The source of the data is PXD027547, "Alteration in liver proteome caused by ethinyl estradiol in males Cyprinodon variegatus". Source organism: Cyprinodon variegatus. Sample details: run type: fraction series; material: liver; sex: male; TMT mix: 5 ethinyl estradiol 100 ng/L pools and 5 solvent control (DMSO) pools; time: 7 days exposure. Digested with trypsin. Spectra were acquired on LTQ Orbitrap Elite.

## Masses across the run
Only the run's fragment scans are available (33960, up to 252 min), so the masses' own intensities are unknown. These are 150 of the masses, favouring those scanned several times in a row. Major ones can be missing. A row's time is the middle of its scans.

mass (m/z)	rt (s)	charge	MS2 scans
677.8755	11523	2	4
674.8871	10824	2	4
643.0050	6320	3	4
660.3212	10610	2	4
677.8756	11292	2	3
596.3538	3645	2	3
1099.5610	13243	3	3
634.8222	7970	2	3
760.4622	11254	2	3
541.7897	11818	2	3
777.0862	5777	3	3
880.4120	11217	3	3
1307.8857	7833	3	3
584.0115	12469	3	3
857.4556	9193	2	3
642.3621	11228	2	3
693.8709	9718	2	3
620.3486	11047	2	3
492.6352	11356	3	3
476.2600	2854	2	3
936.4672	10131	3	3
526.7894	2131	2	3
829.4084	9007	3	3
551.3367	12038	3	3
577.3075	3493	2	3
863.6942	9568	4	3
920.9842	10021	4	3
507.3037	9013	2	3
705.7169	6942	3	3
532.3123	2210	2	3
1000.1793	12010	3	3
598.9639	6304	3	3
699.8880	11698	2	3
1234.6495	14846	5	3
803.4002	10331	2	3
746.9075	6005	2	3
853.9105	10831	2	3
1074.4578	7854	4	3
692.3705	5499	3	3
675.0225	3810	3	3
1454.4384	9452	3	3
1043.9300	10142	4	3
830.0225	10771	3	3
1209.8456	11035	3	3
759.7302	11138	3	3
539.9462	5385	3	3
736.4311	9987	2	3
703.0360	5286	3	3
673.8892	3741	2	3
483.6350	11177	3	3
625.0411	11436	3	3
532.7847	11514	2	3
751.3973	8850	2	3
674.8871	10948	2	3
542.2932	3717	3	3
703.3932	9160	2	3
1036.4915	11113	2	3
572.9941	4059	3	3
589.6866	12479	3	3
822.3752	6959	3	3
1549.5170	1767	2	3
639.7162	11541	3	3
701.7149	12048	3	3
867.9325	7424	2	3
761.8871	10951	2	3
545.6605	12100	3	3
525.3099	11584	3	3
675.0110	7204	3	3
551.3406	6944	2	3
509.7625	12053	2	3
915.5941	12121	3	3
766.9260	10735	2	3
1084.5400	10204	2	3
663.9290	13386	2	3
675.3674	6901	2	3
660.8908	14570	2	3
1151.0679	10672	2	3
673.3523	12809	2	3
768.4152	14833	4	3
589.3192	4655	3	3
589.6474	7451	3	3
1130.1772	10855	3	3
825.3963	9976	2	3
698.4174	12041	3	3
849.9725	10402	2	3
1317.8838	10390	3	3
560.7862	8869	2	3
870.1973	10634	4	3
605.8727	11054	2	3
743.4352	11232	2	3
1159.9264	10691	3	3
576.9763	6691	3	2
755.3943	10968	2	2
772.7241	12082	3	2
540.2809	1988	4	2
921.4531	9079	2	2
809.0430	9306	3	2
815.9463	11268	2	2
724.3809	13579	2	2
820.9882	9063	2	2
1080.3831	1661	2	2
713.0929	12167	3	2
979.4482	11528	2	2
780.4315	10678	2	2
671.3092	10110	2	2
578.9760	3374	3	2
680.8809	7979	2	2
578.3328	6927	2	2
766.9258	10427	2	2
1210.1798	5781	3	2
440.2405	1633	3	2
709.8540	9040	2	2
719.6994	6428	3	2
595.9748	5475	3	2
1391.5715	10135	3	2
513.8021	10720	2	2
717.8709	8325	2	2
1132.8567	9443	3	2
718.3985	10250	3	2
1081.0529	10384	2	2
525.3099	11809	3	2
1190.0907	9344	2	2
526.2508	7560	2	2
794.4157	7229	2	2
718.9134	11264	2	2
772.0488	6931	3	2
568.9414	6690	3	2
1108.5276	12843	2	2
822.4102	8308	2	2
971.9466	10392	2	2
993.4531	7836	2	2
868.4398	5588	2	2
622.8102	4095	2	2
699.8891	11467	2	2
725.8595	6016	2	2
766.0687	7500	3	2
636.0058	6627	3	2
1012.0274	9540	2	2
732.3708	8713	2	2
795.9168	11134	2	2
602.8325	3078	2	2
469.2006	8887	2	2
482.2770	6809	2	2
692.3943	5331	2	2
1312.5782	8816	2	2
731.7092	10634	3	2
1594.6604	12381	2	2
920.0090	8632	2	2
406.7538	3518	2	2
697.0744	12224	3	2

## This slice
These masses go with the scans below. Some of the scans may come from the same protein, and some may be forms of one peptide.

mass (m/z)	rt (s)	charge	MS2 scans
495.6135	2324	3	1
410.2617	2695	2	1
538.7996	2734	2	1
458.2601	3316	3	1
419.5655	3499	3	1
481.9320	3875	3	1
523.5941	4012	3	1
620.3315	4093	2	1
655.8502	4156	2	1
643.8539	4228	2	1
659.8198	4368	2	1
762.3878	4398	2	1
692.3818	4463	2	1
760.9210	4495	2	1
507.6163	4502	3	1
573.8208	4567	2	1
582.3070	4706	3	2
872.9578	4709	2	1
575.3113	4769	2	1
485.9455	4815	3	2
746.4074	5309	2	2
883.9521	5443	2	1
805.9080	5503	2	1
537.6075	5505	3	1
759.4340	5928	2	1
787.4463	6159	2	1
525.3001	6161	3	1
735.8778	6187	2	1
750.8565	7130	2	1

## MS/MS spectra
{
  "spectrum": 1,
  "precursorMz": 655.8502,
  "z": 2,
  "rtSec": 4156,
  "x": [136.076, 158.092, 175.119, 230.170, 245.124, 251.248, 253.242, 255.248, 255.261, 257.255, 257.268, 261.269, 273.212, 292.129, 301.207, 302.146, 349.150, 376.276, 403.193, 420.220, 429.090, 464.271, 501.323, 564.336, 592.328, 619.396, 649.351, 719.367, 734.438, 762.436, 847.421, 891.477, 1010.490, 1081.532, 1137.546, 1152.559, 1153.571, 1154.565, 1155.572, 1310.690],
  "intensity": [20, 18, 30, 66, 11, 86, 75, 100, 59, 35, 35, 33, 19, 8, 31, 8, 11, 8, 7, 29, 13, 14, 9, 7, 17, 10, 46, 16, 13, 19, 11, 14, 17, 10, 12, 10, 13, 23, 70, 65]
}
Peaks accounted for: 230.170 intact tag, 1310.690 precursor, 649.351 b4, 301.207 b1, 175.119 y1, 420.220 y4, 136.076 immonium Y, 762.436 b5, 273.212 a1, 158.092 y1-17, 1010.490 y9, 592.328 b3, 719.367 y7, 464.271 b2, 891.477 b6, 734.438 a5, 349.150 internal YQG, 847.421 y8, 245.124 y2-17, 302.146 y3-17, 564.336 a3, 403.193 y4-17
Proposed peptide: (+229.16)-AYQGLETGSR, very strong, 99%

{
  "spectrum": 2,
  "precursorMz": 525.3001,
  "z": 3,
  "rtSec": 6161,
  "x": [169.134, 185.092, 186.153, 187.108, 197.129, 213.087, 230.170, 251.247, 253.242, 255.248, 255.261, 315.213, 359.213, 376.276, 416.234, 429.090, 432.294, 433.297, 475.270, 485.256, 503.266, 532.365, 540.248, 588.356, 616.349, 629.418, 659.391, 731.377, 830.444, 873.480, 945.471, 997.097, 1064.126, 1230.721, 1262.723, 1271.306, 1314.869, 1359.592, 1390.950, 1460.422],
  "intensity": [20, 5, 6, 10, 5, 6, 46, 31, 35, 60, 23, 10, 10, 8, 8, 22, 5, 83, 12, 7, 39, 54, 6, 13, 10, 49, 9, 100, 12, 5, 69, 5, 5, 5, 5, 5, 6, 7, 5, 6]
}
Peaks accounted for: 731.377 b5, 433.297 y2, 945.471 b7, 532.365 y3, 629.418 y4, 230.170 intact tag, 503.266 b3, 169.134 internal PV-28, 588.356 a4, 475.270 a3, 830.444 b6, 616.349 b4, 359.213 b1, 315.213 y4^2+, 416.234 b2, 376.276 y1, 485.256 b3-18, 213.087 internal DP, 197.129 internal PV, 185.092 internal DP-28
Proposed peptide: (+229.16)-EGSIDVDPVGK(+229.16), very strong, 99%

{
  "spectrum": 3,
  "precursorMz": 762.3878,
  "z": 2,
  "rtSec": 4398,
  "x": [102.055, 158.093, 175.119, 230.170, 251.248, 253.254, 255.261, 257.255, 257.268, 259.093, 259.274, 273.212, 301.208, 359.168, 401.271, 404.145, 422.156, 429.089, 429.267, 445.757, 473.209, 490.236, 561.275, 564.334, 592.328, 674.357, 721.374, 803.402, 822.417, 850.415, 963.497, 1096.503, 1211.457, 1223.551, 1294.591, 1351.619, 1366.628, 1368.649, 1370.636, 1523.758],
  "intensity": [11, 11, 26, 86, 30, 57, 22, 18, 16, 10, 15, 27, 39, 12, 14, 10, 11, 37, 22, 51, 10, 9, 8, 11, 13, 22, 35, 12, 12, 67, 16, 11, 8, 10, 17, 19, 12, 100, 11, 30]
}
Peaks accounted for: 230.170 intact tag, 850.415 b5, 301.208 b1, 721.374 b4, 1523.758 precursor, 273.212 a1, 175.119 y1, 674.357 y6, 429.267 b2, 963.497 b6, 401.271 a2, 592.328 b3, 803.402 y7, 822.417 a5, 359.168 y3-17, 422.156 internal YEE, 158.093 y1-17, 102.055 immonium E, 564.334 a3, 473.209 y4-17, 404.145 internal YEE-18, 490.236 y4, 561.275 y5
Proposed peptide: (+229.16)-AQYEEIANNSR, very strong, 99%

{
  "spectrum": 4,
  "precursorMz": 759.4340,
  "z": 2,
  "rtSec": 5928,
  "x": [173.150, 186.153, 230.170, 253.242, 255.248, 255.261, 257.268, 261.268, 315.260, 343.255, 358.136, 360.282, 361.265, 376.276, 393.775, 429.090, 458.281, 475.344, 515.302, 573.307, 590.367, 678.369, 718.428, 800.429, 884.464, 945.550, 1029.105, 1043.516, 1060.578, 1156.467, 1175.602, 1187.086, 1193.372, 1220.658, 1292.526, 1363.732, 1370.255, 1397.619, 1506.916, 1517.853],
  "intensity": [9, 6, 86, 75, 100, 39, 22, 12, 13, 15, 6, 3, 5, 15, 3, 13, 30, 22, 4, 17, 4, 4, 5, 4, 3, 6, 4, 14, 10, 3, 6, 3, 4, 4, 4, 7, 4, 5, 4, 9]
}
Peaks accounted for: 230.170 intact tag, 458.281 b2, 475.344 y2, 573.307 b3, 343.255 b1, 376.276 y1, 1043.516 b7, 315.260 a1, 1060.578 y7, 1517.853 precursor, 358.136 internal NQD, 945.550 y6, 1175.602 y8, 718.428 y4, 590.367 y3, 800.429 b5
Proposed peptide: (+229.16)-IN(+0.98)DINQDVK(+229.16), very strong, 99%

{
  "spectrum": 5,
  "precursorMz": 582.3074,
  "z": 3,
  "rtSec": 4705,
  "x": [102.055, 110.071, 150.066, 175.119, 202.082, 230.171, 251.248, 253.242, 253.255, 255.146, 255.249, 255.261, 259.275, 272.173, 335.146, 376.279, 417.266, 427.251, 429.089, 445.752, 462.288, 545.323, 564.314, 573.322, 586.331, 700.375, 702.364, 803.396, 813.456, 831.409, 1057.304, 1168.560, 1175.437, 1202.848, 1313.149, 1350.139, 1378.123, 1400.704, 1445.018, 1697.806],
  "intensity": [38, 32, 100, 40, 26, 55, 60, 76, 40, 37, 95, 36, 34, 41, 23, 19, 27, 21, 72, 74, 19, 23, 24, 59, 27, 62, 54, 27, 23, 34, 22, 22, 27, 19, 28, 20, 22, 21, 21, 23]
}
Peaks accounted for: 700.375 y6, 573.322 b4, 230.171 intact tag, 702.364 b5, 272.173 y2, 175.119 y1, 102.055 immonium E, 255.146 y2-17, 831.409 b6, 417.266 a3, 586.331 y5, 813.456 y7, 545.323 a4, 427.251 b3-18
Proposed peptide: (+229.16)-GGTQEETLNSNIPR, very strong, 99%

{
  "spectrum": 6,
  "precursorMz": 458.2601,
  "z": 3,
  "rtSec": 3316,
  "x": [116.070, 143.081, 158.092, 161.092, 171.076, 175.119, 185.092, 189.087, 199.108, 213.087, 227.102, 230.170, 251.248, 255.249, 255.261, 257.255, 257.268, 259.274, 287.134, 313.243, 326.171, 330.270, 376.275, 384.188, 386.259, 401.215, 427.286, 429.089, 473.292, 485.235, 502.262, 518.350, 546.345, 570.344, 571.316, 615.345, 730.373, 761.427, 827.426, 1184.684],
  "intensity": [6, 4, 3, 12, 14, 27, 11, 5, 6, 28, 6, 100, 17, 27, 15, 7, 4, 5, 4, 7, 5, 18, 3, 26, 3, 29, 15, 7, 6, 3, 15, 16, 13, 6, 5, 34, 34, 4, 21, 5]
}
Peaks accounted for: 230.170 intact tag, 730.373 y6, 615.345 y5, 401.215 y3, 213.087 internal PD, 175.119 y1, 384.188 y3-17, 827.426 y7, 518.350 a3, 502.262 y4, 171.076 b2-18, 546.345 b3, 161.092 a2, 185.092 internal PD-28, 227.102 internal PE, 570.344 internal K(+229.16)PD, 199.108 internal TP, 326.171 internal PDL, 189.087 b2, 1184.684 y8, 287.134 y2-17, 485.235 y4-17, 158.092 y1-17
Proposed peptide: TSK(+229.16)PDLTPER, very strong, 99%

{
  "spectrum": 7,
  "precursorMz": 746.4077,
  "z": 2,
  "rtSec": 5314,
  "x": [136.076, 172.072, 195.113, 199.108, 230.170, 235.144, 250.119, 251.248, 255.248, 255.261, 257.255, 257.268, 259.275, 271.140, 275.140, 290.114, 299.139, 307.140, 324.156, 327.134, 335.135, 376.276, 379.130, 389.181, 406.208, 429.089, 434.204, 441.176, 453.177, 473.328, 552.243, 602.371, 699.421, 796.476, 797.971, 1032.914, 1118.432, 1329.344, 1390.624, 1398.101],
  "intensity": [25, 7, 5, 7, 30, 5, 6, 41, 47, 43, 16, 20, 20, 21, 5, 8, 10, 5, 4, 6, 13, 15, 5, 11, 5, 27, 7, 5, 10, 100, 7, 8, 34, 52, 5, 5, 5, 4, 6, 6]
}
Peaks accounted for: 473.328 y2, 796.476 y5, 699.421 y4, 230.170 intact tag, 136.076 immonium Y, 271.140 b3, 376.276 y1, 335.135 internal GNY, 602.371 y3, 434.204 b4, 406.208 a4, 441.176 internal NYY, 324.156 internal PPE
Proposed peptide: VGNYYVPPEPK(+229.16), very strong, 99%

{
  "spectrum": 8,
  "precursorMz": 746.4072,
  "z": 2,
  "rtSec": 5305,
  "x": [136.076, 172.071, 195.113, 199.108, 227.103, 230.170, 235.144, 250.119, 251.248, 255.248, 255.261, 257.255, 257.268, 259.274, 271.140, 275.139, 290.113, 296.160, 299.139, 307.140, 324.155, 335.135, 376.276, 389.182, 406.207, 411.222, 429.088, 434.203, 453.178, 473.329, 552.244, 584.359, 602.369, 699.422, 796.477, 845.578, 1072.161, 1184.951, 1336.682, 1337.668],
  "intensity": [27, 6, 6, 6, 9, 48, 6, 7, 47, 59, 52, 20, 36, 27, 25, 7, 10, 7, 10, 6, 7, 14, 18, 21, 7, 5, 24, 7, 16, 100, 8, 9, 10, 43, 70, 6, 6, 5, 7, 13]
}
The same precursor as scan 7 and at about the same time. Recurring here: that scan's b3, b4, y1, y2, y3, y4 and y5.
Peaks accounted for: 473.329 y2, 796.477 y5, 230.170 intact tag, 699.422 y4, 136.076 immonium Y, 271.140 b3, 376.276 y1, 335.135 internal GNY, 602.369 y3, 584.359 y3-18, 406.207 a4, 324.155 internal PPE, 434.203 b4
Proposed peptide: VGNYYVPPEPK(+229.16), very strong, 99%

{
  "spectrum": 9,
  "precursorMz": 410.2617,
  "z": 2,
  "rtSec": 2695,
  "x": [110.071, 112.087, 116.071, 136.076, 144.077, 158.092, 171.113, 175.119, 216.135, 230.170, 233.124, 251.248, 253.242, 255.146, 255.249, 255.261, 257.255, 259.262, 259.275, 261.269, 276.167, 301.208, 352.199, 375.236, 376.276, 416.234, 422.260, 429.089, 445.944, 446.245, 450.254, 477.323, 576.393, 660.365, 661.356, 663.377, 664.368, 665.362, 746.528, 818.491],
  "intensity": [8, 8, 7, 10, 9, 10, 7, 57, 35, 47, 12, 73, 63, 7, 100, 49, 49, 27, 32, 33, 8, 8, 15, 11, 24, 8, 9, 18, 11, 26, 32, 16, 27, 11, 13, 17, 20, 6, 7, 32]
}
Peaks accounted for: no assignments
Proposed peptide: no peptide assigned

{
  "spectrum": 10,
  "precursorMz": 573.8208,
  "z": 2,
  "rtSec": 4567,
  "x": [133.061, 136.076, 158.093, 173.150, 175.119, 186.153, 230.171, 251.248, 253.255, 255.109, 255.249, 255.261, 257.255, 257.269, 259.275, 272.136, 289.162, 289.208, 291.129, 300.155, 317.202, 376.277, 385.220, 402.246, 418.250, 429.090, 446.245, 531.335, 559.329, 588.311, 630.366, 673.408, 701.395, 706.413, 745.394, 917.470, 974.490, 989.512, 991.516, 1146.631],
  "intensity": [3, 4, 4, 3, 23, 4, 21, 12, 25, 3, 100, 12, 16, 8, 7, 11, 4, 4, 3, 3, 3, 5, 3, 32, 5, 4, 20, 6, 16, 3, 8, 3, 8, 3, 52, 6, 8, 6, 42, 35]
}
Peaks accounted for: 745.394 b5, 1146.631 precursor, 402.246 y3, 175.119 y1, 230.171 intact tag, 446.245 b2, 559.329 b3, 272.136 y2-17, 630.366 b4, 701.395 y6, 531.335 a3, 418.250 a2, 158.093 y1-17, 289.208 a1, 289.162 y2, 300.155 internal IAD, 317.202 b1, 588.311 y5, 385.220 y3-17
Proposed peptide: (+229.16)-SEIADLNR, very strong, 99%

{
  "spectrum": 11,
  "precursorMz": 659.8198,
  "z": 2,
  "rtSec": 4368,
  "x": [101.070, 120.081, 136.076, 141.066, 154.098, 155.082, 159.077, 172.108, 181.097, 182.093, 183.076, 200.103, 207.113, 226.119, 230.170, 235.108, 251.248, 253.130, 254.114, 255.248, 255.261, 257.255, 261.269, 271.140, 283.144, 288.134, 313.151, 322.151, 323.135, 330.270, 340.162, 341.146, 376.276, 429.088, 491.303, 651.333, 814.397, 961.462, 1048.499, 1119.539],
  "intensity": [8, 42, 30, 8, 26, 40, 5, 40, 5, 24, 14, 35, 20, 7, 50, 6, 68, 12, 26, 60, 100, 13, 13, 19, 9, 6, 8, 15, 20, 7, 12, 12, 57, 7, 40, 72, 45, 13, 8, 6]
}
Peaks accounted for: 651.333 y3, 376.276 y1, 230.170 intact tag, 814.397 y4, 120.081 immonium F, 491.303 y2, 172.108 a2, 200.103 b2, 136.076 immonium Y, 254.114 b3-17, 182.093 b2-18, 207.113 internal SF-28, 271.140 b3, 183.076 b2-17, 961.462 y5, 341.146 b4-17, 340.162 b4-18, 253.130 b3-18, 1048.499 y6, 101.070 a1, 141.066 internal AS-18, 235.108 internal SF, 1119.539 y7, 159.077 internal AS
Proposed peptide: QAASFYC(+57.02)DK(+229.16), very strong, 99%

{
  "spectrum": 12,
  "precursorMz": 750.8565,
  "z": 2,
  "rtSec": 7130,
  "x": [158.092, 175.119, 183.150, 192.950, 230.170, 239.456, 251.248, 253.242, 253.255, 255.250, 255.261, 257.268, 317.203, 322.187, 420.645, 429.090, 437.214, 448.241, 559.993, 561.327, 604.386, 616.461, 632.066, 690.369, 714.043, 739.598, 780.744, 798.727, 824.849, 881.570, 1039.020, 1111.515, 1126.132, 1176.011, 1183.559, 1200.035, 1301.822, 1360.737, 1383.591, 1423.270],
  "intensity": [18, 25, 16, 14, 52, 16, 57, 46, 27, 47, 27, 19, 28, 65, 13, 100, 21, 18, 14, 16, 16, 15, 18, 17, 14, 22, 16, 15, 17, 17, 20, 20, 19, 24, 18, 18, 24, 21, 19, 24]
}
Peaks accounted for: 322.187 y2, 230.170 intact tag, 317.203 b1, 175.119 y1, 437.214 y3, 448.241 b2, 158.092 y1-17, 690.369 b4, 561.327 b3
Proposed peptide: (+229.16)-SMIEC(+57.02)VDDFR, very strong, 99%

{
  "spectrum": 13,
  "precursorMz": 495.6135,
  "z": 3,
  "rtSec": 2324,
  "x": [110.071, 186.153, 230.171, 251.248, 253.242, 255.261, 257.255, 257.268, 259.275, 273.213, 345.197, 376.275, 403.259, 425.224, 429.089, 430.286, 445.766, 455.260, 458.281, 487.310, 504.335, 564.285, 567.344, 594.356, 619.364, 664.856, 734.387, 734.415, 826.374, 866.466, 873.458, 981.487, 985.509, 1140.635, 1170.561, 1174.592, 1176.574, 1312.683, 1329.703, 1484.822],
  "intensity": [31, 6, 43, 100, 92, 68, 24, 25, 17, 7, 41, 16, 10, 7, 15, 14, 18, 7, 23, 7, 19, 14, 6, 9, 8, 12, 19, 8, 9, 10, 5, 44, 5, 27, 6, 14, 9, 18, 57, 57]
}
Peaks accounted for: 1484.822 precursor, 981.487 b6, 230.171 intact tag, 345.197 b1, 110.071 immonium H, 1140.635 y7, 458.281 b2, 504.335 y2, 734.387 y4, 376.275 y1, 430.286 a2, 866.466 b5, 734.415 b4-17, 619.364 y3, 425.224 b5-17^2+, 487.310 y2-17, 567.344 a3, 873.458 y5-17
Proposed peptide: (+229.16)-DIHRDDQK(+229.16), very strong, 99%

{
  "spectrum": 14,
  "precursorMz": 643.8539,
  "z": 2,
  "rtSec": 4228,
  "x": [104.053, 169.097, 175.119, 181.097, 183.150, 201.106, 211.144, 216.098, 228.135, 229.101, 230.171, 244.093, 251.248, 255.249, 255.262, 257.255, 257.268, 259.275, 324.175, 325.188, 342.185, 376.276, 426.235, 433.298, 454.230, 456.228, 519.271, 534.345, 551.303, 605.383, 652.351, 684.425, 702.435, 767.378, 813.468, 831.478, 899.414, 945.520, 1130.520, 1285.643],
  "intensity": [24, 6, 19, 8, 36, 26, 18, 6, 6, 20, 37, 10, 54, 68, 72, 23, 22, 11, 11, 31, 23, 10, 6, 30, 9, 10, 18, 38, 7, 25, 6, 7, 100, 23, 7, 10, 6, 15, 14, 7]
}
Peaks accounted for: 702.435 y5, 534.345 y3, 230.171 intact tag, 183.150 internal PI-28, 325.188 internal PIN, 433.298 y2, 201.106 a2, 605.383 y4, 104.053 immonium M, 342.185 b3, 229.101 b2, 211.144 internal PI, 945.520 y7, 324.175 b3-18, 244.093 internal NE, 831.478 y6, 376.276 y1, 456.228 b4, 454.230 internal PINE, 813.468 y6-18, 684.425 y5-18, 228.135 internal IN, 169.097 internal PA, 216.098 internal NE-28
Proposed peptide: MPINEPATGK(+229.16), very strong, 99%

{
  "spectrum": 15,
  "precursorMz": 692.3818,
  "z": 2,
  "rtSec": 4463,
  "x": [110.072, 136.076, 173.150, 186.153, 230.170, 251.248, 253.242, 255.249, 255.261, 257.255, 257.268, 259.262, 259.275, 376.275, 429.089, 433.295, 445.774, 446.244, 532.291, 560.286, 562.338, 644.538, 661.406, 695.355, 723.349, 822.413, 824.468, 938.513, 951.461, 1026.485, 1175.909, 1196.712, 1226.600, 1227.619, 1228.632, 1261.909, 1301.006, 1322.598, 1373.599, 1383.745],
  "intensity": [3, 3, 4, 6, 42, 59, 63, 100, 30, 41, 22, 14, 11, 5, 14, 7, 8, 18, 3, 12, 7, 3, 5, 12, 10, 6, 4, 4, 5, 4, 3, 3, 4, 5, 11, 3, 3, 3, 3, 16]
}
Peaks accounted for: 230.170 intact tag, 446.244 b2, 1383.745 precursor, 695.355 a4, 560.286 b3, 723.349 b4, 433.295 y2, 562.338 y3, 822.413 b5, 376.275 y1, 951.461 b6, 661.406 y4, 938.513 y6, 824.468 y5, 136.076 immonium Y, 532.291 a3
Proposed peptide: (+229.16)-TDNYVEGK(+229.16), very strong, 99%

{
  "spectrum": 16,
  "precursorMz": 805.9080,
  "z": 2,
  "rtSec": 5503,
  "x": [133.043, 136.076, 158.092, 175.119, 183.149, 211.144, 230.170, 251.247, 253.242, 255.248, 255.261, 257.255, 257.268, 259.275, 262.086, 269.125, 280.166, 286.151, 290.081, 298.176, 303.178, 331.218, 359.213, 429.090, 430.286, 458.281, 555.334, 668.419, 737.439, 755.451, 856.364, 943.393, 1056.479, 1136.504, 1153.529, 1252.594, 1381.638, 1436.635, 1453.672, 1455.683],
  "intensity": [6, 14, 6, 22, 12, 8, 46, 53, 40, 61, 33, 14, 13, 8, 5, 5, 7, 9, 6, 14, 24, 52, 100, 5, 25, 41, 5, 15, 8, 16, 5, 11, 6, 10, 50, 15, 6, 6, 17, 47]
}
Peaks accounted for: 359.213 b1, 331.218 a1, 1153.529 y9, 230.170 intact tag, 458.281 b2, 430.286 a2, 303.178 y2, 175.119 y1, 755.451 b5, 1252.594 y10, 668.419 b4, 298.176 internal PLS, 136.076 immonium Y, 183.149 internal PL-28, 943.393 y7, 1136.504 y9-17, 286.151 y2-17, 211.144 internal PL, 737.439 b5-18, 280.166 internal PLS-18, 158.092 y1-17, 1056.479 y8, 290.081 internal C(+57.02)E, 133.043 immonium C(cam), 262.086 internal TC(+57.02), 555.334 b3, 856.364 y6
Proposed peptide: (+229.16)-EVPLSYTC(+57.02)EQR, very strong, 99%

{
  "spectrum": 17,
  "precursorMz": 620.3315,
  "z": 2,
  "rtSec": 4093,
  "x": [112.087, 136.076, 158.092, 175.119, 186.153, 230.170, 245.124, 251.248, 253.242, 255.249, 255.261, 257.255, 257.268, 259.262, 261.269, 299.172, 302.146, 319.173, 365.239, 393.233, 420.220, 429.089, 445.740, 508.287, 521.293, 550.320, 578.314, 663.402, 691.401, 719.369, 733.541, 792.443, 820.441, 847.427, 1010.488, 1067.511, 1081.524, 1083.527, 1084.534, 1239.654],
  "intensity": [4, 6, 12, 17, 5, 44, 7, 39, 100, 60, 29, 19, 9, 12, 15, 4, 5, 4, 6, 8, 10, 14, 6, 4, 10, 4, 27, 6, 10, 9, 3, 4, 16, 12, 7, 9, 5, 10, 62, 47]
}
Relative to scan 1, this peptide measures about 71.04 Da lighter. Shared peaks include that scan's y1, y4, y7 and y8. Shifted by that mass: that scan's b2 to 393.233 (b1 here), b3 to 521.293 (b2 here), b4 to 578.314 (b3 here), b5 to 691.401 (b4 here), b6 to 820.441 (b5 here).
Peaks accounted for: 1239.654 precursor, 230.170 intact tag, 578.314 b3, 175.119 y1, 820.441 b5, 847.427 y8, 158.092 y1-17, 420.220 y4, 521.293 b2, 691.401 b4, 719.369 y7, 393.233 b1, 245.124 y2-17, 663.402 a4, 365.239 a1, 136.076 immonium Y, 302.146 y3-17, 112.087 immonium R-17, 792.443 a5, 299.172 internal QGL, 319.173 y3, 550.320 a3
Proposed peptide: (+229.16)-YQGLETGSR, very strong, 99%

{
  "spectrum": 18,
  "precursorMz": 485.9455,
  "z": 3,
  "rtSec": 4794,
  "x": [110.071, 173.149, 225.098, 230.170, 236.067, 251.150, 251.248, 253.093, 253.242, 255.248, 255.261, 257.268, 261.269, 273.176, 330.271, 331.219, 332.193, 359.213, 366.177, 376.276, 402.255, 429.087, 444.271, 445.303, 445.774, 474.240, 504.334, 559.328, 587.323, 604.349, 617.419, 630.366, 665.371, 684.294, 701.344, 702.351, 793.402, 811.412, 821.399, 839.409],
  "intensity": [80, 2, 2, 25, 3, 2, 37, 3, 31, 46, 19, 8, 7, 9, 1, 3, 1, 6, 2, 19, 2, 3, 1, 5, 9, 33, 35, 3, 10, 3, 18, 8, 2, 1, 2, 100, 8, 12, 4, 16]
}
Peaks accounted for: 702.351 b4, 110.071 immonium H, 504.334 y2, 474.240 b2, 230.170 intact tag, 376.276 y1, 617.419 y3, 839.409 b5, 811.412 a5, 587.323 b3, 359.213 b1, 821.399 b5-18, 559.328 a3, 331.219 a1, 253.093 internal DH, 251.150 internal HL, 225.098 internal DH-28, 366.177 internal LDH
Proposed peptide: (+229.16)-EDLDHLQK(+229.16), very strong, 99%

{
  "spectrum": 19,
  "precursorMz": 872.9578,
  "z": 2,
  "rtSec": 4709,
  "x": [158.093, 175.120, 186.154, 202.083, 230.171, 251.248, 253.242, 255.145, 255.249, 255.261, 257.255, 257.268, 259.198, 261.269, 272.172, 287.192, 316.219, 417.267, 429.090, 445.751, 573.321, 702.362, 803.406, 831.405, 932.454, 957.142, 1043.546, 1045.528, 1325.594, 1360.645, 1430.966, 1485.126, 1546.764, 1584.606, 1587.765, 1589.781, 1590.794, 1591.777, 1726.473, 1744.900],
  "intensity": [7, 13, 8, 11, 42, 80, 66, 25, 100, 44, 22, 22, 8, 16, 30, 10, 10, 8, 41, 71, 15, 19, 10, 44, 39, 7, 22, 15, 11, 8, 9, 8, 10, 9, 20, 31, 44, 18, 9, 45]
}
The same neutral mass as scan 5, in a different charge state and at about the same time. Shared peaks include that scan's b4, b5, b6, y1 and y2.
Peaks accounted for: 1744.900 precursor, 831.405 b6, 230.171 intact tag, 932.454 b7, 272.172 y2, 255.145 y2-17, 1043.546 y9, 702.362 b5, 573.321 b4, 1045.528 b8, 175.120 y1, 803.406 a6, 287.192 b1, 316.219 a2, 1360.645 b11, 417.267 a3, 259.198 a1, 158.093 y1-17
Proposed peptide: (+229.16)-GGTQEETLNSNIPR, very strong, 99%

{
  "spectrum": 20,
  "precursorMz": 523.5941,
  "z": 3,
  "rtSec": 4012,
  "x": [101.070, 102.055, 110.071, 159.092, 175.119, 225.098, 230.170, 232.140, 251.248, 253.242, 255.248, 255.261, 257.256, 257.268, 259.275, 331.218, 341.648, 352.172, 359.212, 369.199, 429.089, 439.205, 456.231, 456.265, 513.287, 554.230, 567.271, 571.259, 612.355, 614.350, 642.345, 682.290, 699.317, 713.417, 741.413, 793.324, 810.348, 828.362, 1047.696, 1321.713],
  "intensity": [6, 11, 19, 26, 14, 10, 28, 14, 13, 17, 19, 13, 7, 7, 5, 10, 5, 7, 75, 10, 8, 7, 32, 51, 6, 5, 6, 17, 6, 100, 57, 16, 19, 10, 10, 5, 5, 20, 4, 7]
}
Peaks accounted for: 614.350 a3, 359.212 b1, 642.345 b3, 456.265 b2, 456.231 y4, 230.170 intact tag, 159.092 immonium W, 828.362 y7, 699.317 y6, 110.071 immonium H, 571.259 y5, 682.290 y6-17, 232.140 y2, 175.119 y1, 102.055 immonium E, 331.218 a1, 369.199 y3, 741.413 b4, 713.417 a4, 225.098 internal SH, 439.205 y4-17, 352.172 y3-17, 101.070 immonium Q, 341.648 y6-17^2+, 810.348 y7-18, 554.230 y5-17
Proposed peptide: (+229.16)-EPWVEQDSHGR, very strong, 99%

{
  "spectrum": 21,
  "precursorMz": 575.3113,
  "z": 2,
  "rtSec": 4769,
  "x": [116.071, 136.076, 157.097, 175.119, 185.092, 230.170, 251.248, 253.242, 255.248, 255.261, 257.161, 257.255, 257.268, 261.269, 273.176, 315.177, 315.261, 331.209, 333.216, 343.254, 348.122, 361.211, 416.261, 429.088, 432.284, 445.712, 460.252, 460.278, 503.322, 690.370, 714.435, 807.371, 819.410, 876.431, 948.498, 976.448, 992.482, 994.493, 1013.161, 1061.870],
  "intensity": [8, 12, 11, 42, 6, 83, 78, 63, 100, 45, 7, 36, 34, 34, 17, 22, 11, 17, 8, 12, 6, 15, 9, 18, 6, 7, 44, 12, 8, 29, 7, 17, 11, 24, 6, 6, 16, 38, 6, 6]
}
Peaks accounted for: 230.170 intact tag, 460.252 y4, 175.119 y1, 690.370 b4, 876.431 b6, 807.371 y7, 331.209 y3, 343.254 b1, 819.410 b5, 315.261 a1, 257.161 y2-17, 348.122 internal MTD
Proposed peptide: (+229.16)-IMTDEGVR, moderate, 75%

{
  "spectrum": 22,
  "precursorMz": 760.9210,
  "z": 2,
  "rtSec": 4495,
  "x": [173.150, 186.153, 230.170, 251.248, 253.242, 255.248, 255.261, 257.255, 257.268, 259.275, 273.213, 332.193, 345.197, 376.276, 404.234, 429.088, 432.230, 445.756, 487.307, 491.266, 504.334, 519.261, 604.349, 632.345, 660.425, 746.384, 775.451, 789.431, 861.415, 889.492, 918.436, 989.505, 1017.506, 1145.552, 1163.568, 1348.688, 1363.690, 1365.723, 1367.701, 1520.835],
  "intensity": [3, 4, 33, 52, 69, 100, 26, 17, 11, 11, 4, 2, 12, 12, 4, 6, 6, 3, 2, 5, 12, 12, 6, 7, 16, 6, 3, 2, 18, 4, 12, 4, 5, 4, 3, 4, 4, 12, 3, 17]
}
Peaks accounted for: 230.170 intact tag, 861.415 b6, 1520.835 precursor, 660.425 y4, 376.276 y1, 504.334 y2, 519.261 b3, 345.197 b1, 918.436 b7, 632.345 b4, 746.384 b5, 432.230 b2, 604.349 a4, 1017.506 b8, 491.266 a3, 989.505 a8, 889.492 y6, 404.234 a2, 775.451 y5, 487.307 y2-17
Proposed peptide: (+229.16)-DSSLNDGVQK(+229.16), very strong, 99%

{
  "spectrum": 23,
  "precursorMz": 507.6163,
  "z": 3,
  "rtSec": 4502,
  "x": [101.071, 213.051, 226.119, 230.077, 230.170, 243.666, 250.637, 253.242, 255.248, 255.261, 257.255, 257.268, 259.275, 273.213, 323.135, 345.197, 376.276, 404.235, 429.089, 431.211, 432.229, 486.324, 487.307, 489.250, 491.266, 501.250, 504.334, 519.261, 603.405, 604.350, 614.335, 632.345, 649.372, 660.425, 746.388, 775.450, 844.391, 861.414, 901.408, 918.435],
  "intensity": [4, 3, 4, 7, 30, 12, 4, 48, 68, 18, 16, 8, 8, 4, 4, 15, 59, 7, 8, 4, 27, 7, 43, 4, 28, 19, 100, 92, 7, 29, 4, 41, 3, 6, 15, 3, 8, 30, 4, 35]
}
Same neutral mass as scan 22, at another charge and at about the same time. Shared peaks include scan 22's b4, b5, b6, b7, y1, y2, y4 and y5.
Peaks accounted for: 504.334 y2, 519.261 b3, 376.276 y1, 487.307 y2-17, 632.345 b4, 918.435 b7, 861.414 b6, 230.170 intact tag, 604.350 a4, 491.266 a3, 432.229 b2, 501.250 b3-18, 746.388 b5, 345.197 b1, 844.391 b6-17, 230.077 internal ND, 404.235 a2, 486.324 y2-18, 603.405 y3, 660.425 y4, 101.071 immonium Q, 614.335 b4-18, 901.408 b7-17, 775.450 y5
Proposed peptide: (+229.16)-DSSLNDGVQK(+229.16), very strong, 99%

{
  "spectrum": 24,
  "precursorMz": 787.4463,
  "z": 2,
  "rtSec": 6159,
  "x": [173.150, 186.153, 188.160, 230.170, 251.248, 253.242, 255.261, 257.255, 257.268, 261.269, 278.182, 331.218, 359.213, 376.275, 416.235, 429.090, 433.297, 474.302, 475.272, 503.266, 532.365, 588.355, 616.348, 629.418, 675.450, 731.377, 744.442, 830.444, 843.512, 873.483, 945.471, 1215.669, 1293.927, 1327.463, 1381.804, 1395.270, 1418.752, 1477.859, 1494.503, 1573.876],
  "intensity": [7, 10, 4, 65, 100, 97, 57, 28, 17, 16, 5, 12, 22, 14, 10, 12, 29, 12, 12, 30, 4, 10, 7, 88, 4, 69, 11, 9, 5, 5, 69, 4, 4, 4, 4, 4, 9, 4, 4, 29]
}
The same neutral mass as scan 2, at another charge and at about the same time. Shared peaks include scan 2's b4, b5, b6, b7, y1, y2, y3 and y4.
Peaks accounted for: 629.418 y4, 945.471 b7, 731.377 b5, 230.170 intact tag, 503.266 b3, 1573.876 precursor, 433.297 y2, 359.213 b1, 376.275 y1, 331.218 a1, 475.272 a3, 744.442 y5, 588.355 a4, 416.235 b2, 830.444 b6, 616.348 b4, 843.512 y6, 1215.669 y10, 532.365 y3
Proposed peptide: (+229.16)-EGSIDVDPVGK(+229.16), very strong, 99%

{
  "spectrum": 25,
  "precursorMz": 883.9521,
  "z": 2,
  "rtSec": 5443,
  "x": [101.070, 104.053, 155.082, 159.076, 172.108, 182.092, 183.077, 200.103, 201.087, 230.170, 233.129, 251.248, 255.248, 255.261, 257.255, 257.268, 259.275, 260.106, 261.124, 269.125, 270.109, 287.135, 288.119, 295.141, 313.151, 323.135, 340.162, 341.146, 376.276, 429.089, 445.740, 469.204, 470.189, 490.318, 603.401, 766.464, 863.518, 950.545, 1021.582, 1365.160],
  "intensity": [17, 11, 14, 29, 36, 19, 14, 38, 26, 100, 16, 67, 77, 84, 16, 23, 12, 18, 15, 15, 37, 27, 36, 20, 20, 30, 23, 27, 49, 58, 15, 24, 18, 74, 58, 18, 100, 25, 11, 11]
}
Peaks accounted for: 863.518 y5, 230.170 intact tag, 490.318 y2, 603.401 y3, 376.276 y1, 200.103 b2, 270.109 b3-17, 288.119 internal SAE, 172.108 a2, 159.076 internal AS, 287.135 b3, 341.146 b4-17, 201.087 internal AE, 950.545 y6, 469.204 b5-18, 340.162 b4-18, 182.092 b2-18, 766.464 y4, 260.106 internal MQ, 470.189 b5-17, 101.070 a1, 233.129 internal PY-28, 261.124 internal PY, 269.125 b3-18, 183.077 b2-17, 1021.582 y7, 104.053 immonium M
Proposed peptide: QASAEMQASPYLNK(+229.16), very strong, 99%

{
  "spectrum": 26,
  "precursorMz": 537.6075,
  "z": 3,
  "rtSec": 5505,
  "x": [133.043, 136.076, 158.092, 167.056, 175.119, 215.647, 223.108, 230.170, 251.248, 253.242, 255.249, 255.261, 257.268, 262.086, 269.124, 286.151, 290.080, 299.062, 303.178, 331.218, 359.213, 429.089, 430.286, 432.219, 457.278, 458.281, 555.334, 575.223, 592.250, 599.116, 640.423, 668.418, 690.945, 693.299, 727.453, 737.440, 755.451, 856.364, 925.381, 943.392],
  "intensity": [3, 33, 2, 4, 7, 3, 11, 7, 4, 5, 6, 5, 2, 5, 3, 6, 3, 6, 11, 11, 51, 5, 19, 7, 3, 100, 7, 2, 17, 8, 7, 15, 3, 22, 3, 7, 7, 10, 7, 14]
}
The same neutral mass as scan 16, in a different charge state and at about the same time. Recurring here: scan 16's b2, b3, b4, b5, y1, y2, y6 and y7.
Peaks accounted for: 458.281 b2, 359.213 b1, 136.076 immonium Y, 693.299 y5, 430.286 a2, 592.250 y4, 668.418 b4, 943.392 y7, 303.178 y2, 331.218 a1, 856.364 y6, 737.440 b5-18, 640.423 a4, 432.219 y3, 555.334 b3, 175.119 y1, 755.451 b5, 230.170 intact tag, 925.381 y7-18, 286.151 y2-17, 262.086 internal TC(+57.02), 133.043 immonium C(cam), 727.453 a5, 290.080 internal C(+57.02)E, 575.223 y4-17, 158.092 y1-17
Proposed peptide: (+229.16)-EVPLSYTC(+57.02)EQR, very strong, 99%

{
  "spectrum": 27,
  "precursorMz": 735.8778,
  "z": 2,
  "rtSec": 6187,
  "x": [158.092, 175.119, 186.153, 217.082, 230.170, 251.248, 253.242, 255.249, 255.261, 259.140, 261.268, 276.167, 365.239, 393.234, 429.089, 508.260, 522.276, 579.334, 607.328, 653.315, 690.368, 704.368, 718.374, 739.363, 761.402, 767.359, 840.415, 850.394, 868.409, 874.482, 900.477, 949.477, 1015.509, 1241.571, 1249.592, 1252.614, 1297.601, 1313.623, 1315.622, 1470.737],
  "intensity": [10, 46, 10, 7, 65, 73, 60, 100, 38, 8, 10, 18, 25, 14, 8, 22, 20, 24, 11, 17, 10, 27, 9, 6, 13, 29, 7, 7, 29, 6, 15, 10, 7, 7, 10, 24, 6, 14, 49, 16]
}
Peaks accounted for: 230.170 intact tag, 175.119 y1, 767.359 b4, 868.409 b5, 365.239 a1, 522.276 b2, 653.315 b3, 1470.737 precursor, 393.234 b1, 158.092 y1-17, 949.477 y8, 840.415 a5, 850.394 b5-18, 739.363 a4
Proposed peptide: (+229.16)-YEMNTVLSER, very strong, 99%

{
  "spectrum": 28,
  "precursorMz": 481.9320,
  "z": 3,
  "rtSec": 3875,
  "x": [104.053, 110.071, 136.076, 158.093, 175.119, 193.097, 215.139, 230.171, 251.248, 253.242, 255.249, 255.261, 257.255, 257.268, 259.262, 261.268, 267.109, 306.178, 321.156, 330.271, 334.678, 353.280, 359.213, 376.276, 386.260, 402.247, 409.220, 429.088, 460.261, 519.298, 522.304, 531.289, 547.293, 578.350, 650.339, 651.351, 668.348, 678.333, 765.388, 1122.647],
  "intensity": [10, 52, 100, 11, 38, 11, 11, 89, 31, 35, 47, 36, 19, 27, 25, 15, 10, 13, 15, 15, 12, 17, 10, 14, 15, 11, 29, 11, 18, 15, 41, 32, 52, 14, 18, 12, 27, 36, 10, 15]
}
Peaks accounted for: 136.076 immonium Y, 230.171 intact tag, 522.304 y4, 175.119 y1, 409.220 y3, 321.156 y2-17, 1122.647 y7, 578.350 internal GYK(+229.16), 651.351 y5, 158.093 y1-17, 765.388 y6
Proposed peptide: TGYK(+229.16)NELAYR, very strong, 99%

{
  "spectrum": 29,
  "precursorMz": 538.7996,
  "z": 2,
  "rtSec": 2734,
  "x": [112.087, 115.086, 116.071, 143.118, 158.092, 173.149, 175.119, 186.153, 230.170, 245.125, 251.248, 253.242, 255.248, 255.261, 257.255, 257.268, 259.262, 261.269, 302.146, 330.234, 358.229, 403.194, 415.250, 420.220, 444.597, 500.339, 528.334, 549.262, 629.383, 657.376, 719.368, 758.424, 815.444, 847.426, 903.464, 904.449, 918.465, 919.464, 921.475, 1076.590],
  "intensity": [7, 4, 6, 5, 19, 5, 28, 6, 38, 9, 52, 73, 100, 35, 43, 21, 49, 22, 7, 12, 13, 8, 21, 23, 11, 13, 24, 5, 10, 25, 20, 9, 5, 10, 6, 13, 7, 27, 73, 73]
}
Relative to scan 17, this peptide measures about 163.06 Da lighter. Shared peaks include that scan's y1, y4 and y7. Moved by the same mass: that scan's b2 to 358.229 (b1 here), b3 to 415.250 (b2 here), b4 to 528.334 (b3 here), b5 to 657.376 (b4 here).
Peaks accounted for: 1076.590 precursor, 230.170 intact tag, 175.119 y1, 657.376 b4, 528.334 b3, 420.220 y4, 415.250 b2, 719.368 y7, 158.092 y1-17, 358.229 b1, 500.339 a3, 330.234 a1, 629.383 a4, 245.125 y2-17, 758.424 b5, 403.194 y4-17, 302.146 y3-17, 112.087 immonium R-17, 815.444 b6, 549.262 y5
Proposed peptide: (+229.16)-QGLETGSR, very strong, 99%

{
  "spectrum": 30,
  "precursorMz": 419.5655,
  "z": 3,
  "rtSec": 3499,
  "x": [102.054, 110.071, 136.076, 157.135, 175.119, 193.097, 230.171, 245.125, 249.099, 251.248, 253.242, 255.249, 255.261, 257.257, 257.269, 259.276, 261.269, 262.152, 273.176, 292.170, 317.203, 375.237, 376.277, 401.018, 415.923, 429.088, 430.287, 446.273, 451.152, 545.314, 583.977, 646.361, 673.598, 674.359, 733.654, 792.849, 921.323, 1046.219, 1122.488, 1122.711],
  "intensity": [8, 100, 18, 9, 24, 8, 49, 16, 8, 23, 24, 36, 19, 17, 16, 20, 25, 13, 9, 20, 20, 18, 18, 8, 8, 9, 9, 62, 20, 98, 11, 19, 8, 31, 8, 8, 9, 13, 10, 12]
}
Peaks accounted for: 110.071 immonium H, 545.314 b3, 446.273 y4, 230.171 intact tag, 674.359 b4, 175.119 y1, 317.203 b1, 292.170 y5^2+, 646.361 a4, 375.237 y3, 245.125 y2-17, 262.152 y2, 430.287 b2, 102.054 immonium E
Proposed peptide: (+229.16)-SLDEHAISR, very strong, 99%

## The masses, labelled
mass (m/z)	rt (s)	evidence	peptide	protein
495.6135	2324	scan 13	(+229.16)-DIHRDDQK(+229.16)	Complement C3-like (A0A3Q2EAS2)
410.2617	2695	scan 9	no label	-
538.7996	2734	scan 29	(+229.16)-QGLETGSR	4-hydroxyphenylpyruvate dioxygenase (A0A3Q2E635)
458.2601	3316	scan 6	TSK(+229.16)PDLTPER	Complement C3-like (A0A3Q2EAS2)
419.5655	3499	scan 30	(+229.16)-SLDEHAISR	SEC23 interacting protein (A0A3Q2CGC5)
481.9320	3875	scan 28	TGYK(+229.16)NELAYR	Complement C3-like (A0A3Q2EAS2)
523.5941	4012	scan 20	(+229.16)-EPWVEQDSHGR	4-hydroxyphenylpyruvate dioxygenase (A0A3Q2E635)
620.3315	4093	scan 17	(+229.16)-YQGLETGSR	4-hydroxyphenylpyruvate dioxygenase (A0A3Q2E635)
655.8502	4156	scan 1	(+229.16)-AYQGLETGSR	4-hydroxyphenylpyruvate dioxygenase (A0A3Q2E635)
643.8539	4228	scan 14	MPINEPATGK(+229.16)	4-hydroxyphenylpyruvate dioxygenase (A0A3Q2E635)
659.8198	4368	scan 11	QAASFYC(+57.02)DK(+229.16)	4-hydroxyphenylpyruvate dioxygenase (A0A3Q2E635)
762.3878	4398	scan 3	(+229.16)-AQYEEIANNSR	Keratin 5 (A0A3Q2DBD7) (or a close relative)
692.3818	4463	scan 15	(+229.16)-TDNYVEGK(+229.16)	AMP deaminase (A0A3Q2DQ73)
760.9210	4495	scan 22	(+229.16)-DSSLNDGVQK(+229.16)	Complement C3-like (A0A3Q2EAS2)
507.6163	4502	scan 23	(+229.16)-DSSLNDGVQK(+229.16)	Complement C3-like (A0A3Q2EAS2)
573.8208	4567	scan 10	(+229.16)-SEIADLNR	Keratin 5 (A0A3Q2DBD7) (or a close relative)
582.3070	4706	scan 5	(+229.16)-GGTQEETLNSNIPR	Complement C3-like (A0A3Q2EAS2)
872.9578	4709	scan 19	(+229.16)-GGTQEETLNSNIPR	Complement C3-like (A0A3Q2EAS2)
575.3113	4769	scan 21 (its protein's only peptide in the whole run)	(+229.16)-IMTDEGVR (uncertain)	Abhydrolase domain containing 16A, phospholipase (A0A3Q2DIK5), if the peptide is right (rests on one peptide)
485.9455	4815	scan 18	(+229.16)-EDLDHLQK(+229.16)	4-hydroxyphenylpyruvate dioxygenase (A0A3Q2E635)
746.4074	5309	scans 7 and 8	VGNYYVPPEPK(+229.16)	Large ribosomal subunit protein uL30 (A0A3Q2CRE4)
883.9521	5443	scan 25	QASAEMQASPYLNK(+229.16)	Complement C3-like (A0A3Q2EAS2)
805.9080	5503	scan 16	(+229.16)-EVPLSYTC(+57.02)EQR	Complement C3-like (A0A3Q2EAS2)
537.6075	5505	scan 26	(+229.16)-EVPLSYTC(+57.02)EQR	Complement C3-like (A0A3Q2EAS2)
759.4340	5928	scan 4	(+229.16)-IN(+0.98)DINQDVK(+229.16)	Complement C3-like (A0A3Q2EAS2)
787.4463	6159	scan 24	(+229.16)-EGSIDVDPVGK(+229.16)	Complement C3-like (A0A3Q2EAS2)
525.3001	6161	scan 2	(+229.16)-EGSIDVDPVGK(+229.16)	Complement C3-like (A0A3Q2EAS2)
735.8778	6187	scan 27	(+229.16)-YEMNTVLSER	Complement C3-like (A0A3Q2EAS2)
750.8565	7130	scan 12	(+229.16)-SMIEC(+57.02)VDDFR	SEC23 interacting protein (A0A3Q2CGC5)

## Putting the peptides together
- Scans 1, 11, 14, 17, 18, 20 and 29: 7 peptides of 4-hydroxyphenylpyruvate dioxygenase (A0A3Q2E635). These scans cover residues 31-39, 46-55, 120-130, 239-248 and 313-320 of its 395 residues.
- Scans 2, 4, 5, 6, 13, 16, 19, 22, 23, 24, 25, 26, 27 and 28: 10 peptides of Complement C3-like (A0A3Q2EAS2). These scans cover residues 430-453, 692-702, 910-919, 944-957, 1042-1051, 1311-1319, 1417-1426, 1558-1568 and 1598-1605 of its 1653 residues.
- Scans 3 and 10: 2 peptides of Keratin 5 (A0A3Q2DBD7). These scans cover residues 320-330 and 360-367 of its 535 residues.
- Scans 12 and 30: 2 peptides of SEC23 interacting protein (A0A3Q2CGC5). These scans cover residues 390-399 and 413-421 of its 918 residues.